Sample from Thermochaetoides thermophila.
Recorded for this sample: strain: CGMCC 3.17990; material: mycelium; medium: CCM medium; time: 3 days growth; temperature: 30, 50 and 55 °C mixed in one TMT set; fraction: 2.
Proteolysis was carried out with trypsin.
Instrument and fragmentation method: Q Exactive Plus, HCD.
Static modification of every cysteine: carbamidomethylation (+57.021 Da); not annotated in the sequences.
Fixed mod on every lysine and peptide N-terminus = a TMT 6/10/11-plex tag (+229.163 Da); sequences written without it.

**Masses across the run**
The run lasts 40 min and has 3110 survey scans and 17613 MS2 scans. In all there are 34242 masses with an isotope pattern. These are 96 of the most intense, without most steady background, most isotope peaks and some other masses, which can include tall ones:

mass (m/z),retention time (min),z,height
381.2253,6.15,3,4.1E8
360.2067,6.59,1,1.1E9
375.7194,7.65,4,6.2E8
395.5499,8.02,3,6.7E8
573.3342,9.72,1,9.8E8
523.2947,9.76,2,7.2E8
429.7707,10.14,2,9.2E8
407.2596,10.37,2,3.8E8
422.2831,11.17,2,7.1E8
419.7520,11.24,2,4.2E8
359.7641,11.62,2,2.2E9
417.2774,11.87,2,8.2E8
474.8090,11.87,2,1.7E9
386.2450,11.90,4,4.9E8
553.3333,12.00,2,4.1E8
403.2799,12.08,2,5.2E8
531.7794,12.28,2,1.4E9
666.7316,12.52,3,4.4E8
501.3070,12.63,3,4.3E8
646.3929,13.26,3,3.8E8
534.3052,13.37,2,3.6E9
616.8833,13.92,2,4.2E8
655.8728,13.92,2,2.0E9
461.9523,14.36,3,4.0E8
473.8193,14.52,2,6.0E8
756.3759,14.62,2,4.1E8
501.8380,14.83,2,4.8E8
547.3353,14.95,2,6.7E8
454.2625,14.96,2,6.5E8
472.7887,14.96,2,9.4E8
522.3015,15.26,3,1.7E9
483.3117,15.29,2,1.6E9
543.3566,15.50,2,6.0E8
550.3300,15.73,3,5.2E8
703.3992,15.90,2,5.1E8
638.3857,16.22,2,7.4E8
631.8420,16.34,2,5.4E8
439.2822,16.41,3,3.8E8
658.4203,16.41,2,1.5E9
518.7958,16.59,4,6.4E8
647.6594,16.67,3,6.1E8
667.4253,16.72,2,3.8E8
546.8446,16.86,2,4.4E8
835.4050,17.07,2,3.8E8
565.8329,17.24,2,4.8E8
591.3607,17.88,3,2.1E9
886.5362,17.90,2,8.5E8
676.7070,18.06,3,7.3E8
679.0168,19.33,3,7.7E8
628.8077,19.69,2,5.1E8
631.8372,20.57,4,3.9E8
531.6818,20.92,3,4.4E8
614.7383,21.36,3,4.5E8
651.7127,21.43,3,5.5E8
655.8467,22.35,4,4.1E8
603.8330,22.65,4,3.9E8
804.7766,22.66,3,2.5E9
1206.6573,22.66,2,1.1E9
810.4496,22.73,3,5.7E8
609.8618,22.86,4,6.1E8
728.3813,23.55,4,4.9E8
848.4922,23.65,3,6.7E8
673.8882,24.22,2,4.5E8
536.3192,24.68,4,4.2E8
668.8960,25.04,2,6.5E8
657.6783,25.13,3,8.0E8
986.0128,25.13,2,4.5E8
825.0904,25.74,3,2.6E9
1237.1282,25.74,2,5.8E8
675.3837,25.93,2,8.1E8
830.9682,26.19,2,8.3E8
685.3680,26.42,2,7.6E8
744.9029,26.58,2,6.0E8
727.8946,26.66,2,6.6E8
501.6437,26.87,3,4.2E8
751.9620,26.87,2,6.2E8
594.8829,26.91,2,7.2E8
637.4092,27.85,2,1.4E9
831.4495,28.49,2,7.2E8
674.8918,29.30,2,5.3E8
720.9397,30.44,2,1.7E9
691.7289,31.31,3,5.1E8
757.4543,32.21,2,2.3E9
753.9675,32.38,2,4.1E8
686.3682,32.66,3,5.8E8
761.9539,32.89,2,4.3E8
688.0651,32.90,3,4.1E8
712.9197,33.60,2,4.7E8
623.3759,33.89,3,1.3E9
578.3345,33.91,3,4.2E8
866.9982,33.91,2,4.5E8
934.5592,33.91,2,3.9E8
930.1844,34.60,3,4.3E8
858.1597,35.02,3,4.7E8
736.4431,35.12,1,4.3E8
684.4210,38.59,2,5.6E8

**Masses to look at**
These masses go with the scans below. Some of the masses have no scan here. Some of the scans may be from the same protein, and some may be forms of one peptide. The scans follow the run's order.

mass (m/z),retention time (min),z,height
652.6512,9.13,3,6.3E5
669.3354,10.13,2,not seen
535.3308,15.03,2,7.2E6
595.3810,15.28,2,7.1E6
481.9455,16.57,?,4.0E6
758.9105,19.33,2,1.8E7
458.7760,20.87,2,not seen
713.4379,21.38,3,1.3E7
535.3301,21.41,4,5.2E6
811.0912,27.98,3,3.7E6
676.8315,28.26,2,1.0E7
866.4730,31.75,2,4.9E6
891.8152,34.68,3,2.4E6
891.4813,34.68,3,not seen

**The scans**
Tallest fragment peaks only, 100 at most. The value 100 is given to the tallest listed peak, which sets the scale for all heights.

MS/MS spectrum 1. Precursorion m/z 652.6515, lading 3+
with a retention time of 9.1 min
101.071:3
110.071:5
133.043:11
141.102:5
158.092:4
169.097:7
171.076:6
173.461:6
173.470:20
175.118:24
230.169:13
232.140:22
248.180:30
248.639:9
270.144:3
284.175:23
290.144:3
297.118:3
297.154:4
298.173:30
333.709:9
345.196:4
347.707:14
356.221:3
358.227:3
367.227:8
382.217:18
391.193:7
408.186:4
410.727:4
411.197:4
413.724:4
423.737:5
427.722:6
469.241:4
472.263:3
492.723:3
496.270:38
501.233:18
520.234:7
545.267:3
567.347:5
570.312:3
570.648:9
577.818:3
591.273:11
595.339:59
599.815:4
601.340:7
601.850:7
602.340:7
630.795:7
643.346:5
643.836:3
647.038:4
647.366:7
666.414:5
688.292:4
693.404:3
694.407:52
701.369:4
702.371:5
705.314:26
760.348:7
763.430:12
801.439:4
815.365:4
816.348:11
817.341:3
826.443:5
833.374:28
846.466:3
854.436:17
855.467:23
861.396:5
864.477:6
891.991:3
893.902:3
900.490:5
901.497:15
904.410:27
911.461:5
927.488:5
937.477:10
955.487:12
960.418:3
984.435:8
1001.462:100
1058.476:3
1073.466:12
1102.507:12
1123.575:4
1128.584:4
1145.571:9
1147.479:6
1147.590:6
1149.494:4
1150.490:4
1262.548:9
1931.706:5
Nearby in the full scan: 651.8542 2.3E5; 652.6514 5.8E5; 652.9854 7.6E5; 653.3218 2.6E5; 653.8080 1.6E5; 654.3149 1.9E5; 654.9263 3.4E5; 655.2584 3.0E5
Likeliest peptide: HEVVCTPAQNAETDR (99%)
Protein: Transcription initiation factor IIF subunit beta (CTHT_0003460, G0RZM2, Chaetomium thermophilum)
Labelled peaks: 101.071 = immonium Q | 110.071 = immonium H | 133.043 = immonium C(cam) | 141.102 = int PA-CO | 158.092 = y(1)-NH3 | 169.097 = int PA | 175.118 = y(1) | 230.169 = tag ion | 248.639 = b(2) 2+ | 270.144 = int TPA | 290.144 = y(2) | 297.154 = int PAQ | 298.173 = b(3) 2+ | 347.707 = b(4) 2+ | 367.227 = b(1) | 391.193 = y(3) | 408.186 = y(7)-H2O 2+ | 411.197 = int PAQN | 427.722 = b(5) 2+ | 469.241 = b(6)-H2O 2+ | 492.723 = y(9)-NH3 2+ | 496.270 = b(2) | 501.233 = y(9) 2+ | 520.234 = y(4) | 567.347 = a(3) | 591.273 = y(5) | 595.339 = b(3) | 666.414 = a(4) | 688.292 = y(6)-NH3 | 694.407 = b(4) | 705.314 = y(6) | 815.365 = y(7)-H2O | 816.348 = y(7)-NH3 | 826.443 = a(5) | 833.374 = y(7) | 854.436 = b(5) | 904.410 = y(8) | 927.488 = a(6) | 937.477 = b(6)-H2O | 955.487 = b(6) | 984.435 = y(9)-NH3 | 1001.462 = y(9) | 1102.507 = y(10) | 1123.575 = b(8) | 1262.548 = y(11)

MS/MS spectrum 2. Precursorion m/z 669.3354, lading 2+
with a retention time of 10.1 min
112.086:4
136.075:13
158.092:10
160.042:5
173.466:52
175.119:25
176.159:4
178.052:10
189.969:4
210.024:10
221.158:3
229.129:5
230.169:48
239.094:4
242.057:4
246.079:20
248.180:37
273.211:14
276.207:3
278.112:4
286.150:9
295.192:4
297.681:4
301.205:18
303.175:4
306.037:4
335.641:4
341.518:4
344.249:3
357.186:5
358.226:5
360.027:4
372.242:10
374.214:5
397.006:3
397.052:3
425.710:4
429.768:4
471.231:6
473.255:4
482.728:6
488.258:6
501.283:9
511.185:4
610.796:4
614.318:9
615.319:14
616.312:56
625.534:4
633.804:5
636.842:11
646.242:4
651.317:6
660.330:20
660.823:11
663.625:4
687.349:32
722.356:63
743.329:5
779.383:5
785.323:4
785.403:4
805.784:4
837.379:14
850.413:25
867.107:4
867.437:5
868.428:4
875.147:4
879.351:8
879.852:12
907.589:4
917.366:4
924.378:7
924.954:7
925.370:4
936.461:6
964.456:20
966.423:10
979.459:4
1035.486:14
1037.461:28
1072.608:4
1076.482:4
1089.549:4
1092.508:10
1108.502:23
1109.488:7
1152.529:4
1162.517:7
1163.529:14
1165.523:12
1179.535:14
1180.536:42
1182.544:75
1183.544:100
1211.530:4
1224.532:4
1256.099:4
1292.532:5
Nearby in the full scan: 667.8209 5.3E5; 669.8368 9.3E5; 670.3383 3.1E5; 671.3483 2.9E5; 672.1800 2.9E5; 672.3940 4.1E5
Likeliest peptide: AAEDAYNAGAR (99%)
Protein: Pantoate--beta-alanine ligase (CTHT_0031170, G0S4J3, Chaetomium thermophilum)
Labelled peaks: 112.086 = immonium R-NH3 | 136.075 = immonium Y | 158.092 = y(1)-NH3 | 175.119 = y(1) | 229.129 = y(2)-NH3 | 230.169 = tag ion | 273.211 = a(1) | 286.150 = y(3)-NH3 | 301.205 = b(1) | 303.175 = y(3) | 344.249 = a(2) | 357.186 = y(4)-NH3 | 372.242 = b(2) | 374.214 = y(4) | 471.231 = y(5)-NH3 | 488.258 = y(5) | 501.283 = b(3) | 616.312 = b(4) | 651.317 = y(6) | 660.330 = precursor-H2O 2+ | 660.823 = precursor-NH3 2+ | 687.349 = b(5) | 722.356 = y(7) | 837.379 = y(8) | 850.413 = b(6) | 936.461 = a(7) | 964.456 = b(7) | 966.423 = y(9) | 1035.486 = b(8) | 1037.461 = y(10) | 1092.508 = b(9)

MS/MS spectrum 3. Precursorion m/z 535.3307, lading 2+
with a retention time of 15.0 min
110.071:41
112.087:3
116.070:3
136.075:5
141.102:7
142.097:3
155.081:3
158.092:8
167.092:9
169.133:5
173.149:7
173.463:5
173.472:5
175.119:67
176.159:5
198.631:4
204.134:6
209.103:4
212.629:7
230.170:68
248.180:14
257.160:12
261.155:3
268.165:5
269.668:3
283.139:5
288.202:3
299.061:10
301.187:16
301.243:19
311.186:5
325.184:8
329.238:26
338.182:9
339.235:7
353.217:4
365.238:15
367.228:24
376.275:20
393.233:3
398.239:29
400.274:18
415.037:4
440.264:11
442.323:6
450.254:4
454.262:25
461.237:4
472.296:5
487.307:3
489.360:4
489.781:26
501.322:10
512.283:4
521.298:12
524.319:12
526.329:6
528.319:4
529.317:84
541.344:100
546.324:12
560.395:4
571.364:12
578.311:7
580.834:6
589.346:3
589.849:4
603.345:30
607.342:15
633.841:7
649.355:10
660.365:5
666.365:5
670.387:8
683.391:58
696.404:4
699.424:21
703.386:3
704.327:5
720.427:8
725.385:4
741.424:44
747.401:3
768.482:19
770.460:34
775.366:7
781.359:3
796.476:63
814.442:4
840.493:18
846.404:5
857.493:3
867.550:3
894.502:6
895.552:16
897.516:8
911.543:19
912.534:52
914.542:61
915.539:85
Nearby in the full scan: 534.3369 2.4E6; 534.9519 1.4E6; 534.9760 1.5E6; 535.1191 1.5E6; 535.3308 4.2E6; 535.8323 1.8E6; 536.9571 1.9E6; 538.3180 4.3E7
Likeliest peptide: VAEPGLVR (99%)
Protein: Uncharacterized protein (CTHT_0060570, G0SF26, Chaetomium thermophilum)
Labelled peaks: 112.087 = immonium R-NH3 | 158.092 = y(1)-NH3 | 175.119 = y(1) | 230.170 = tag ion | 257.160 = y(2)-NH3 | 268.165 = int PGL | 301.243 = a(1) | 329.238 = b(1) | 400.274 = b(2) | 501.322 = a(3) | 524.319 = y(5)-NH3 | 526.329 = precursor-H2O 2+ | 529.317 = b(3) | 541.344 = y(5) | 670.387 = y(6) | 683.391 = b(5) | 741.424 = y(7) | 768.482 = a(6) | 796.476 = b(6)

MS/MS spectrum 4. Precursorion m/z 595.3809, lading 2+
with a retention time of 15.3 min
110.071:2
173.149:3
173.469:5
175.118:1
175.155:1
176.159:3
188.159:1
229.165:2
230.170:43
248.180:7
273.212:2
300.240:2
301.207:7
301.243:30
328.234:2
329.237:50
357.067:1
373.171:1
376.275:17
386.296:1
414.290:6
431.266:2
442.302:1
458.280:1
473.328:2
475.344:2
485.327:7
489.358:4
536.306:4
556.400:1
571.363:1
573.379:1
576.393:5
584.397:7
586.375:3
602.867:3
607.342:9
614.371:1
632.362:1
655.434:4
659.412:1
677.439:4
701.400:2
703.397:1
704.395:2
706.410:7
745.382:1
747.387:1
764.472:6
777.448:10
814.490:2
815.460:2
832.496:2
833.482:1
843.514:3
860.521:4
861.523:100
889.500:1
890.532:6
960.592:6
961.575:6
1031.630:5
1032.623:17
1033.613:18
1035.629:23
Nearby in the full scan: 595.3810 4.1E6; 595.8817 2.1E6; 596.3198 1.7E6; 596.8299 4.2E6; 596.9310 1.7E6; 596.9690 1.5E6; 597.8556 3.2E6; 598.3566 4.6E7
Likeliest peptide: VPSTSIK (99%)
Protein: Uncharacterized protein (CTHT_0008470, G0S023, Chaetomium thermophilum)
Labelled peaks: 230.170 = tag ion | 301.243 = a(1) | 329.237 = b(1) | 373.171 = int PSTS | 376.275 = y(1) | 431.266 = y(6) 2+ | 485.327 = a(3) | 489.358 = y(2) | 576.393 = y(3) | 586.375 = precursor-H2O 2+ | 614.371 = b(4) | 677.439 = y(4) | 701.400 = b(5) | 764.472 = y(5) | 814.490 = b(6) | 843.514 = y(6)-H2O | 861.523 = y(6)
Likely also present: AIAVACK, 2+, precursor 595.87. Ions: 414.290 = b(2) | 536.306 = y(2) | 584.397 = b(4) | 607.342 = y(3) | 655.434 = b(5) | 706.410 = y(4) | 777.448 = y(5) | 815.460 = b(6) | 890.532 = y(6)

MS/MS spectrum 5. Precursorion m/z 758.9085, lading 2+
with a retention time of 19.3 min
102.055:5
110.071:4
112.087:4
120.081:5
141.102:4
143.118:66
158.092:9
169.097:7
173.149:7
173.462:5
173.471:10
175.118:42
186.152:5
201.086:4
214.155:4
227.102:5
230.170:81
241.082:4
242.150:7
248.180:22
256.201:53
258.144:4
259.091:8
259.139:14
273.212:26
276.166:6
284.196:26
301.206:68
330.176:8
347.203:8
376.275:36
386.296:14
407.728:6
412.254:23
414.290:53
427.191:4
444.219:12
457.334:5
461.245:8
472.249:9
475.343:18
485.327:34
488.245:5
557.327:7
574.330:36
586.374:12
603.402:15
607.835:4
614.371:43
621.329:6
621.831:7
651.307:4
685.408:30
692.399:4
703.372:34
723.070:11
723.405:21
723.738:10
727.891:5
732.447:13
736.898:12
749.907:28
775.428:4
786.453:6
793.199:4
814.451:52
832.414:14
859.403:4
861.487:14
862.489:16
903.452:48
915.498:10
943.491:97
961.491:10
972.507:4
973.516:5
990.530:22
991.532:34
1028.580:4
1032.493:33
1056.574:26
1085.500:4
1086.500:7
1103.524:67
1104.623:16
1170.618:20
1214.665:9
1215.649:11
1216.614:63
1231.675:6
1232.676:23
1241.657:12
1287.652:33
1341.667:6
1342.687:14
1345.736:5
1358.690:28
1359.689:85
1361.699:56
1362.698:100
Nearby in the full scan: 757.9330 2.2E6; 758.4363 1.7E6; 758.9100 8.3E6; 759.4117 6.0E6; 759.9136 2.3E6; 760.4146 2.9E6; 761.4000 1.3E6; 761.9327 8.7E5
Likeliest peptide: ALAEAEEINATR (99%)
Protein: Uncharacterized protein (CTHT_0008470, G0S023, Chaetomium thermophilum)
Labelled peaks: 102.055 = immonium E | 112.087 = immonium R-NH3 | 158.092 = y(1)-NH3 | 175.118 = y(1) | 201.086 = int AE | 230.170 = tag ion | 241.082 = int EE-H2O | 259.091 = int EE | 259.139 = y(2)-NH3 | 273.212 = a(1) | 276.166 = y(2) | 301.206 = b(1) | 330.176 = y(3)-NH3 | 347.203 = y(3) | 386.296 = a(2) | 414.290 = b(2) | 444.219 = y(4)-NH3 | 457.334 = a(3) | 461.245 = y(4) | 485.327 = b(3) | 574.330 = y(5) | 586.374 = a(4) | 614.371 = b(4) | 685.408 = b(5) | 703.372 = y(6) | 749.907 = precursor-H2O 2+ | 786.453 = a(6) | 814.451 = b(6) | 832.414 = y(7) | 903.452 = y(8) | 915.498 = a(7) | 943.491 = b(7) | 1028.580 = a(8) | 1032.493 = y(9) | 1056.574 = b(8) | 1086.500 = y(10)-NH3 | 1103.524 = y(10) | 1170.618 = b(9) | 1216.614 = y(11) | 1241.657 = b(10)

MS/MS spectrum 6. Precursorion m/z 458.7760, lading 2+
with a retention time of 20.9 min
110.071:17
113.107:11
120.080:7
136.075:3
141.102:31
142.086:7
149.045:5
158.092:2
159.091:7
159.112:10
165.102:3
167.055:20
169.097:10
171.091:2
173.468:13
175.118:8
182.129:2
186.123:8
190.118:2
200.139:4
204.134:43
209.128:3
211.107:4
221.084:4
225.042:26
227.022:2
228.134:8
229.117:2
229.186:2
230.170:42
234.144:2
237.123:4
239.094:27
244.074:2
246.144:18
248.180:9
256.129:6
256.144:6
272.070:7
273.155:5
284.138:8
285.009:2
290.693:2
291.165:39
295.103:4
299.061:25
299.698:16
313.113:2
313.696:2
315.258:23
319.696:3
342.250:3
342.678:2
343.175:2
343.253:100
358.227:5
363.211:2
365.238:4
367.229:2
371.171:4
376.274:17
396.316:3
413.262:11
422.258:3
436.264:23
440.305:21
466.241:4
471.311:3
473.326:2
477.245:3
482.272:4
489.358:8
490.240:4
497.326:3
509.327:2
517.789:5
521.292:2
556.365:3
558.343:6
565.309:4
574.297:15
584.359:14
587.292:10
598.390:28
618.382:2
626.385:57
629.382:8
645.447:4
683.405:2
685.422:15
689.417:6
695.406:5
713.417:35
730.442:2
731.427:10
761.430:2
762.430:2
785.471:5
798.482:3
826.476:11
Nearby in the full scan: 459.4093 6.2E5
Likeliest peptide: not identified

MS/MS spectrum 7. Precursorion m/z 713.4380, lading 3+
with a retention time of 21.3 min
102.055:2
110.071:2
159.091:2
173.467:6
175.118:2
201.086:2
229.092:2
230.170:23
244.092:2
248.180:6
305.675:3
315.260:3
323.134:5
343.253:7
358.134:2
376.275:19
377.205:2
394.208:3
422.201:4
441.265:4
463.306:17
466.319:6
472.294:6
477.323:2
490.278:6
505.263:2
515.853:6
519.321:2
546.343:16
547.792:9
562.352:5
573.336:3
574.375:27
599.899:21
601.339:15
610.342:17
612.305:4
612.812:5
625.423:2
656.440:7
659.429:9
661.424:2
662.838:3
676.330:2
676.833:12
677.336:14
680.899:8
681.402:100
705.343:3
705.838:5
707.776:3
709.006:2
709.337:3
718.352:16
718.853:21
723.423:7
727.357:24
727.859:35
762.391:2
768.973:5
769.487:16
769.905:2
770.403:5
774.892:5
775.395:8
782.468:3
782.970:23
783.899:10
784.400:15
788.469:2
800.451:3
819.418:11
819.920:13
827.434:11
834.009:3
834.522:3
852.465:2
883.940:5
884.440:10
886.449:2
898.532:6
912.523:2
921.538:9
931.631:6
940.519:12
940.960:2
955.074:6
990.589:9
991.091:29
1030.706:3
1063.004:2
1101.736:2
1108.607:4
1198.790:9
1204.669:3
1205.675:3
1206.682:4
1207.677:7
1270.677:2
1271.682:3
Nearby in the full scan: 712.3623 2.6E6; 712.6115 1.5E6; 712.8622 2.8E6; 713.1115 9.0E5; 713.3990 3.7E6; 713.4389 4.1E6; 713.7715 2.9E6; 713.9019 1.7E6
Likeliest peptide: IEEPELPAVKPTK (99%)
Protein: Uncharacterized protein (CTHT_0074750, G0SI73, Chaetomium thermophilum)
Labelled peaks: 102.055 = immonium E | 230.170 = tag ion | 315.260 = a(1) | 343.253 = b(1) | 376.275 = y(1) | 466.319 = y(4) 2+ | 472.294 = b(2) | 477.323 = y(2) | 515.853 = y(5) 2+ | 574.375 = y(3) | 599.899 = y(7) 2+ | 601.339 = b(3) | 625.423 = int PAVK | 656.440 = y(8) 2+ | 769.487 = y(10) 2+ | 782.970 = b(10) 2+ | 827.434 = b(5) | 834.009 = y(11) 2+ | 898.532 = y(12) 2+ | 912.523 = a(6) | 931.631 = y(4) | 940.519 = b(6) | 1030.706 = y(5) | 1101.736 = y(6) | 1108.607 = b(8) | 1198.790 = y(7) | 1207.677 = b(9)

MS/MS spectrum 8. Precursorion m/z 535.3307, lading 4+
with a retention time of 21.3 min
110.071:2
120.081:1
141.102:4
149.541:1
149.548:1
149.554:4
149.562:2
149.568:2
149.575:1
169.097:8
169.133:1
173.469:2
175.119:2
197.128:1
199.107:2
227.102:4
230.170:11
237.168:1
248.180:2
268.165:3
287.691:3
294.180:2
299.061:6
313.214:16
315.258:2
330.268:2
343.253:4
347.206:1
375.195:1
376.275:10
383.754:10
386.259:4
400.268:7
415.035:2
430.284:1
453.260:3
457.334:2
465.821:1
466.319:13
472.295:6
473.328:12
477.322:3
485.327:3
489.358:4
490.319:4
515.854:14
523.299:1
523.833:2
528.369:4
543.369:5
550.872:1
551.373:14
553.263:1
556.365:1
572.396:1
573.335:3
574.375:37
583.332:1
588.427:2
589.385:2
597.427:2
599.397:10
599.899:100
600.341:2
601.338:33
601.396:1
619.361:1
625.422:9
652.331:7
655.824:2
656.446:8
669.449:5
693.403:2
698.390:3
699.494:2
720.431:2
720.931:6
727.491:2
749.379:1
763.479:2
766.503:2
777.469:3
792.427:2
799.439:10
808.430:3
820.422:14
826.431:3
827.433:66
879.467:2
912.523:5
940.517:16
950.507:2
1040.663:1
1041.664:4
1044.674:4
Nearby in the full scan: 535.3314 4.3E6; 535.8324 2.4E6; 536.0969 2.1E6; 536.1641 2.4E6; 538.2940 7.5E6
The same neutral mass as scan 7, in a different charge state and at about the same time. Shared peaks include scan 7's b(6), y(1), y(2), y(3), y(4) 2+, y(5) 2+, y(7) 2+ and y(8) 2+.
Likeliest peptide: IEEPELPAVKPTK (99%)
Protein: Uncharacterized protein (CTHT_0074750, G0SI73, Chaetomium thermophilum)
Labelled peaks: 141.102 = int PA-CO | 169.097 = int PA | 199.107 = int PT | 227.102 = int EP | 230.170 = tag ion | 268.165 = int PAV | 287.691 = y(3) 2+ | 315.258 = a(1) | 343.253 = b(1) | 376.275 = y(1) | 400.268 = y(7) 3+ | 457.334 = int VK | 466.319 = y(4) 2+ | 472.295 = b(2) | 477.322 = y(2) | 515.854 = y(5) 2+ | 528.369 = int AVK | 551.373 = y(6) 2+ | 556.365 = y(3)-H2O | 574.375 = y(3) | 583.332 = b(3)-H2O | 599.899 = y(7) 2+ | 601.338 = b(3) | 625.422 = int PAVK | 656.446 = y(8) 2+ | 698.390 = b(4) | 799.439 = a(5) | 827.433 = b(5) | 912.523 = a(6) | 940.517 = b(6)

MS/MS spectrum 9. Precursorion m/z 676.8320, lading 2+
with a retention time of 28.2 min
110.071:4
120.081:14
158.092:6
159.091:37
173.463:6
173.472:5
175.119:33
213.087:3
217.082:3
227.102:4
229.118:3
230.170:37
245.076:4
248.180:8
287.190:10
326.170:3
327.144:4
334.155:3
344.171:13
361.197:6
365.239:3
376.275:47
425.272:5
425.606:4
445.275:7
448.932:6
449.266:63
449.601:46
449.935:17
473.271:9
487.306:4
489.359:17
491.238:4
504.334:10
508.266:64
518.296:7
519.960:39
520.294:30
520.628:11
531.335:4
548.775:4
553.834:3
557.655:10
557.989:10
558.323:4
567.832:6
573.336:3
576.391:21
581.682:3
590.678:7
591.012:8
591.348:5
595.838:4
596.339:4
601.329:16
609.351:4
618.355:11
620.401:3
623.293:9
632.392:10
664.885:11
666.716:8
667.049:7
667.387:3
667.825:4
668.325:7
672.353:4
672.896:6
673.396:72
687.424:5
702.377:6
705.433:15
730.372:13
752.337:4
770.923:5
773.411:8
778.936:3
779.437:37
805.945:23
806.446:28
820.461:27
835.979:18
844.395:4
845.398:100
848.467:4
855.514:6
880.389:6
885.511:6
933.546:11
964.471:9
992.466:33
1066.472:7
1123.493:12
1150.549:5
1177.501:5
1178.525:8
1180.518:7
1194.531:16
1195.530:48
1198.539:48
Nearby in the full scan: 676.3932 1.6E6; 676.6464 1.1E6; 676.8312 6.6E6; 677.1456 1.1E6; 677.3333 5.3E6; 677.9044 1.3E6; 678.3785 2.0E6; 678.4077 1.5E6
Likeliest peptide: GWQEDFWR (99%)
Protein: Uncharacterized protein (CTHT_0008470, G0S023, Chaetomium thermophilum)
Labelled peaks: 120.081 = immonium F | 158.092 = y(1)-NH3 | 159.091 = immonium W | 175.119 = y(1) | 230.170 = tag ion | 287.190 = b(1) | 344.171 = y(2)-NH3 | 361.197 = y(2) | 445.275 = a(2) | 473.271 = b(2) | 491.238 = y(3)-NH3 | 508.266 = y(3) | 573.336 = a(3) | 601.329 = b(3) | 623.293 = y(4) | 667.825 = precursor-H2O 2+ | 668.325 = precursor-NH3 2+ | 702.377 = a(4) | 730.372 = b(4) | 752.337 = y(5) | 845.398 = b(5) | 880.389 = y(6) | 964.471 = a(6) | 992.466 = b(6) | 1066.472 = y(7)

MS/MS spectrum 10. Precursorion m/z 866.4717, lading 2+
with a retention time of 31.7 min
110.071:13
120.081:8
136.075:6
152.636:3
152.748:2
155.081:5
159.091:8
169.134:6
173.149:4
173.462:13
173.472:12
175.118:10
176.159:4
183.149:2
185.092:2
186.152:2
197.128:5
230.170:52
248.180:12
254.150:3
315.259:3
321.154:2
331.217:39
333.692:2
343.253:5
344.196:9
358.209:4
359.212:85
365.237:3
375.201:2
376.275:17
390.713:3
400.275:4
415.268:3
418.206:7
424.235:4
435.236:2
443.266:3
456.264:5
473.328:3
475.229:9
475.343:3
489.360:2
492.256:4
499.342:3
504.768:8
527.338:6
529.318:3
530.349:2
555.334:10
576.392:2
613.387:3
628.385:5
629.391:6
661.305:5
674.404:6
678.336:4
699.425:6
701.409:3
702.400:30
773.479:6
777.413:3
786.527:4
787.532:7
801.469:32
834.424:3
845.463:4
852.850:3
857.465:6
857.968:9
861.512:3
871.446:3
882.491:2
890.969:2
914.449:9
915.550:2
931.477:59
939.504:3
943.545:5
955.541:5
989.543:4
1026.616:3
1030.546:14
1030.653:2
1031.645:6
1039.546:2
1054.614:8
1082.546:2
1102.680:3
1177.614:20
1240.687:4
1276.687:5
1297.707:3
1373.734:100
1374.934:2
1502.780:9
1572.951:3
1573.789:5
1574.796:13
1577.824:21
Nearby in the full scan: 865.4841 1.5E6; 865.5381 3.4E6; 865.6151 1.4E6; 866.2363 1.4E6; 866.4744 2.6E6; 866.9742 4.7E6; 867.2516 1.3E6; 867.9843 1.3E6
Likeliest peptide: EPVFVPGVWGPYR (99%)
Protein: Uncharacterized protein (CTHT_0008470, G0S023, Chaetomium thermophilum)
Labelled peaks: 120.081 = immonium F | 136.075 = immonium Y | 155.081 = int PG | 159.091 = immonium W | 169.134 = int PV-CO | 175.118 = y(1) | 197.128 = int PV | 230.170 = tag ion | 254.150 = int VPG | 321.154 = y(2)-NH3 | 331.217 = a(1) | 344.196 = int PVF | 359.212 = b(1) | 418.206 = y(3)-NH3 | 435.236 = y(3) | 443.266 = int PVFV | 456.264 = b(2) | 475.229 = y(4)-NH3 | 492.256 = y(4) | 527.338 = a(3) | 555.334 = b(3) | 661.305 = y(5)-NH3 | 674.404 = a(4) | 678.336 = y(5) | 702.400 = b(4) | 773.479 = a(5) | 801.469 = b(5) | 834.424 = y(7) | 857.465 = precursor-H2O 2+ | 857.968 = precursor-NH3 2+ | 914.449 = y(8)-NH3 | 931.477 = y(8) | 955.541 = b(7) | 1026.616 = a(8) | 1030.546 = y(9) | 1054.614 = b(8) | 1177.614 = y(10) | 1240.687 = b(9) | 1276.687 = y(11) | 1297.707 = b(10) | 1373.734 = y(12)

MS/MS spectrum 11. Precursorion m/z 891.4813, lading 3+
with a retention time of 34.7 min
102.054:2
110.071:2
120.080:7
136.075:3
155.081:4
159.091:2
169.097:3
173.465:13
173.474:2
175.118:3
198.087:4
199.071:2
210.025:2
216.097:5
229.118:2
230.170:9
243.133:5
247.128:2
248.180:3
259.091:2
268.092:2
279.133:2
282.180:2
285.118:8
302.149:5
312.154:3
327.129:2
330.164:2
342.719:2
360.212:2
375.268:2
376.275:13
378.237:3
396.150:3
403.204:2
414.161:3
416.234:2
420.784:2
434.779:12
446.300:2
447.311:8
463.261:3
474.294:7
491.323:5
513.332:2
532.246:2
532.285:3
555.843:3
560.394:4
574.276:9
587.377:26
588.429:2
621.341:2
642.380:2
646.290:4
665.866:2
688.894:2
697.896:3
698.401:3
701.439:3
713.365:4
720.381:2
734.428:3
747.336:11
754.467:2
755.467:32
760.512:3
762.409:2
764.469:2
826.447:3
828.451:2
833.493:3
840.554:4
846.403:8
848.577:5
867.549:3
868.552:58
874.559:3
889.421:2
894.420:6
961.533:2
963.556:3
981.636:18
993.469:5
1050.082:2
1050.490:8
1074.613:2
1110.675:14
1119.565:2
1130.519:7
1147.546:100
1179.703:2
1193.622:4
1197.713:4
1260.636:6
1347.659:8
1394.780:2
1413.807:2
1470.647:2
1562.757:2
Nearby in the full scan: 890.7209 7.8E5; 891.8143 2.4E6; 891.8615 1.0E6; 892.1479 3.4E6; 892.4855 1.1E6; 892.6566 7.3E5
Likeliest peptide: MIIPAIIESQSLPGFVTNENNR (99%)
Protein: Putative myosin MYO2 protein (CTHT_0028070, G0S7G6, Chaetomium thermophilum)
Labelled peaks: 102.054 = immonium E | 120.080 = immonium F | 155.081 = int PG | 169.097 = int PA | 175.118 = y(1) | 198.087 = int SQ-H2O | 216.097 = int SQ | 230.170 = tag ion | 243.133 = int IE | 282.180 = int IPA | 302.149 = int PGF | 312.154 = int IES-H2O | 330.164 = int IES | 403.204 = y(3) | 446.300 = a(2) | 474.294 = b(2) | 532.246 = y(4) | 574.276 = y(10) 2+ | 587.377 = b(3) | 646.290 = y(5) | 747.336 = y(6) | 755.467 = b(5) | 840.554 = a(6) | 846.403 = y(7) | 868.552 = b(6) | 981.636 = b(7) | 993.469 = y(8) | 1050.490 = y(9) | 1110.675 = b(8) | 1130.519 = y(10)-NH3 | 1147.546 = y(10) | 1179.703 = b(9)-H2O | 1197.713 = b(9) | 1260.636 = y(11) | 1347.659 = y(12) | 1394.780 = b(11)-H2O | 1562.757 = y(14)

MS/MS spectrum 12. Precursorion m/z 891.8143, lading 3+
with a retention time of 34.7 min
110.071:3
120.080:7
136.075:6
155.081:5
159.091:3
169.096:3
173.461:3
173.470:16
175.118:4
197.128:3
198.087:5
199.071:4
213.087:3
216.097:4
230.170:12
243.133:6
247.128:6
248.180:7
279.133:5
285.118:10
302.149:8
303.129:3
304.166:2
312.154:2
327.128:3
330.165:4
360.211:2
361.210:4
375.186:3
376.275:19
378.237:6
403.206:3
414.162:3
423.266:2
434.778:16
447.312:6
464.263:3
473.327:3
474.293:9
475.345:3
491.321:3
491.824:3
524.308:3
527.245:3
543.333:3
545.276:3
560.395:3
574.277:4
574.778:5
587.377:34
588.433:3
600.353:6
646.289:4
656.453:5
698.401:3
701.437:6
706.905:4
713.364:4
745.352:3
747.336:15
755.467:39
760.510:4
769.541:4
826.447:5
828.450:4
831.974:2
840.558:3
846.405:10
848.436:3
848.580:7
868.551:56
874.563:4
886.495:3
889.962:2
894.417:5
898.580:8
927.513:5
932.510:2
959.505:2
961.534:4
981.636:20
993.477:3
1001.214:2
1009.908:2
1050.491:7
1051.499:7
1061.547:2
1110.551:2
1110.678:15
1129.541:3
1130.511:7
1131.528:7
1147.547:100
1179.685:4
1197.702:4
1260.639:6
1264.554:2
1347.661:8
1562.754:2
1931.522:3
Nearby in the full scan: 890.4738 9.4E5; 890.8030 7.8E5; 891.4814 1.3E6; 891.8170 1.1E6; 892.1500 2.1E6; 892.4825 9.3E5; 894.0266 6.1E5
Likeliest peptide: MIIPAIIESQSLPGFVTNENNR via the M+1 peak (99%)
Protein: Putative myosin MYO2 protein (CTHT_0028070, G0S7G6, Chaetomium thermophilum)
Labelled peaks: 120.080 = immonium F | 155.081 = int PG | 169.096 = int PA | 175.118 = y(1) | 198.087 = int SQ-H2O | 216.097 = int SQ | 230.170 = tag ion | 243.133 = int IE | 285.118 = int SQS-H2O | 302.149 = int PGF | 303.129 = int SQS | 304.166 = int GFV | 312.154 = int IES-H2O | 330.165 = int IES | 361.210 = b(1) | 403.206 = y(3) | 474.293 = b(2) | 524.308 = int PAIIE | 574.277 = y(10) 2+ | 574.778 = y(10) 2+ 13C | 587.377 = b(3) | 646.289 = y(5) | 747.336 = y(6) | 755.467 = b(5) | 840.558 = a(6) | 846.405 = y(7) | 868.551 = b(6) | 981.636 = b(7) | 993.477 = y(8) | 1050.491 = y(9) | 1051.499 = y(9) 13C | 1110.678 = b(8) | 1129.541 = y(10)-H2O | 1130.511 = y(10)-NH3 | 1147.547 = y(10) | 1197.702 = b(9) | 1260.639 = y(11) | 1347.661 = y(12) | 1562.754 = y(14)

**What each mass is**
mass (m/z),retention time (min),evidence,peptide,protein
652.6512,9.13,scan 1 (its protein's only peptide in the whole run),HEVVCTPAQNAETDR,Transcription initiation factor IIF subunit beta (G0RZM2) (rests on one peptide)
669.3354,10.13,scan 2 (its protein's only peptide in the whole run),AAEDAYNAGAR,Pantoate--beta-alanine ligase (G0S4J3) (rests on one peptide)
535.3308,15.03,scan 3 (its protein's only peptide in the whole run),VAEPGLVR,Uncharacterized protein (G0SF26) (rests on one peptide)
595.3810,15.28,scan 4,VPSTSIK,Uncharacterized protein (G0S023)
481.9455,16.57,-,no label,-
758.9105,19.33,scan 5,ALAEAEEINATR,Uncharacterized protein (G0S023)
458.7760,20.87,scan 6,no label,-
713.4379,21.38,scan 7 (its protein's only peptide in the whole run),IEEPELPAVKPTK,Uncharacterized protein (G0SI73) (rests on one peptide)
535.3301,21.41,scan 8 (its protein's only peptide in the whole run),IEEPELPAVKPTK,Uncharacterized protein (G0SI73) (rests on one peptide)
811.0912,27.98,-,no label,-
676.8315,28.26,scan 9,GWQEDFWR,Uncharacterized protein (G0S023)
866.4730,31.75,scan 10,EPVFVPGVWGPYR,Uncharacterized protein (G0S023)
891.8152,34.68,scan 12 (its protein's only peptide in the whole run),MIIPAIIESQSLPGFVTNENNR via the M+1 peak,Putative myosin MYO2 protein (G0S7G6) (rests on one peptide)
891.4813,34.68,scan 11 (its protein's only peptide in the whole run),MIIPAIIESQSLPGFVTNENNR,Putative myosin MYO2 protein (G0S7G6) (rests on one peptide)

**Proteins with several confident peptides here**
- Scans 4, 5, 9 and 10: 4 peptides of Uncharacterized protein (CTHT_0008470, G0S023, Chaetomium thermophilum). These scans cover residues 91-97, 142-153, 229-236 and 343-355 of its 609 residues.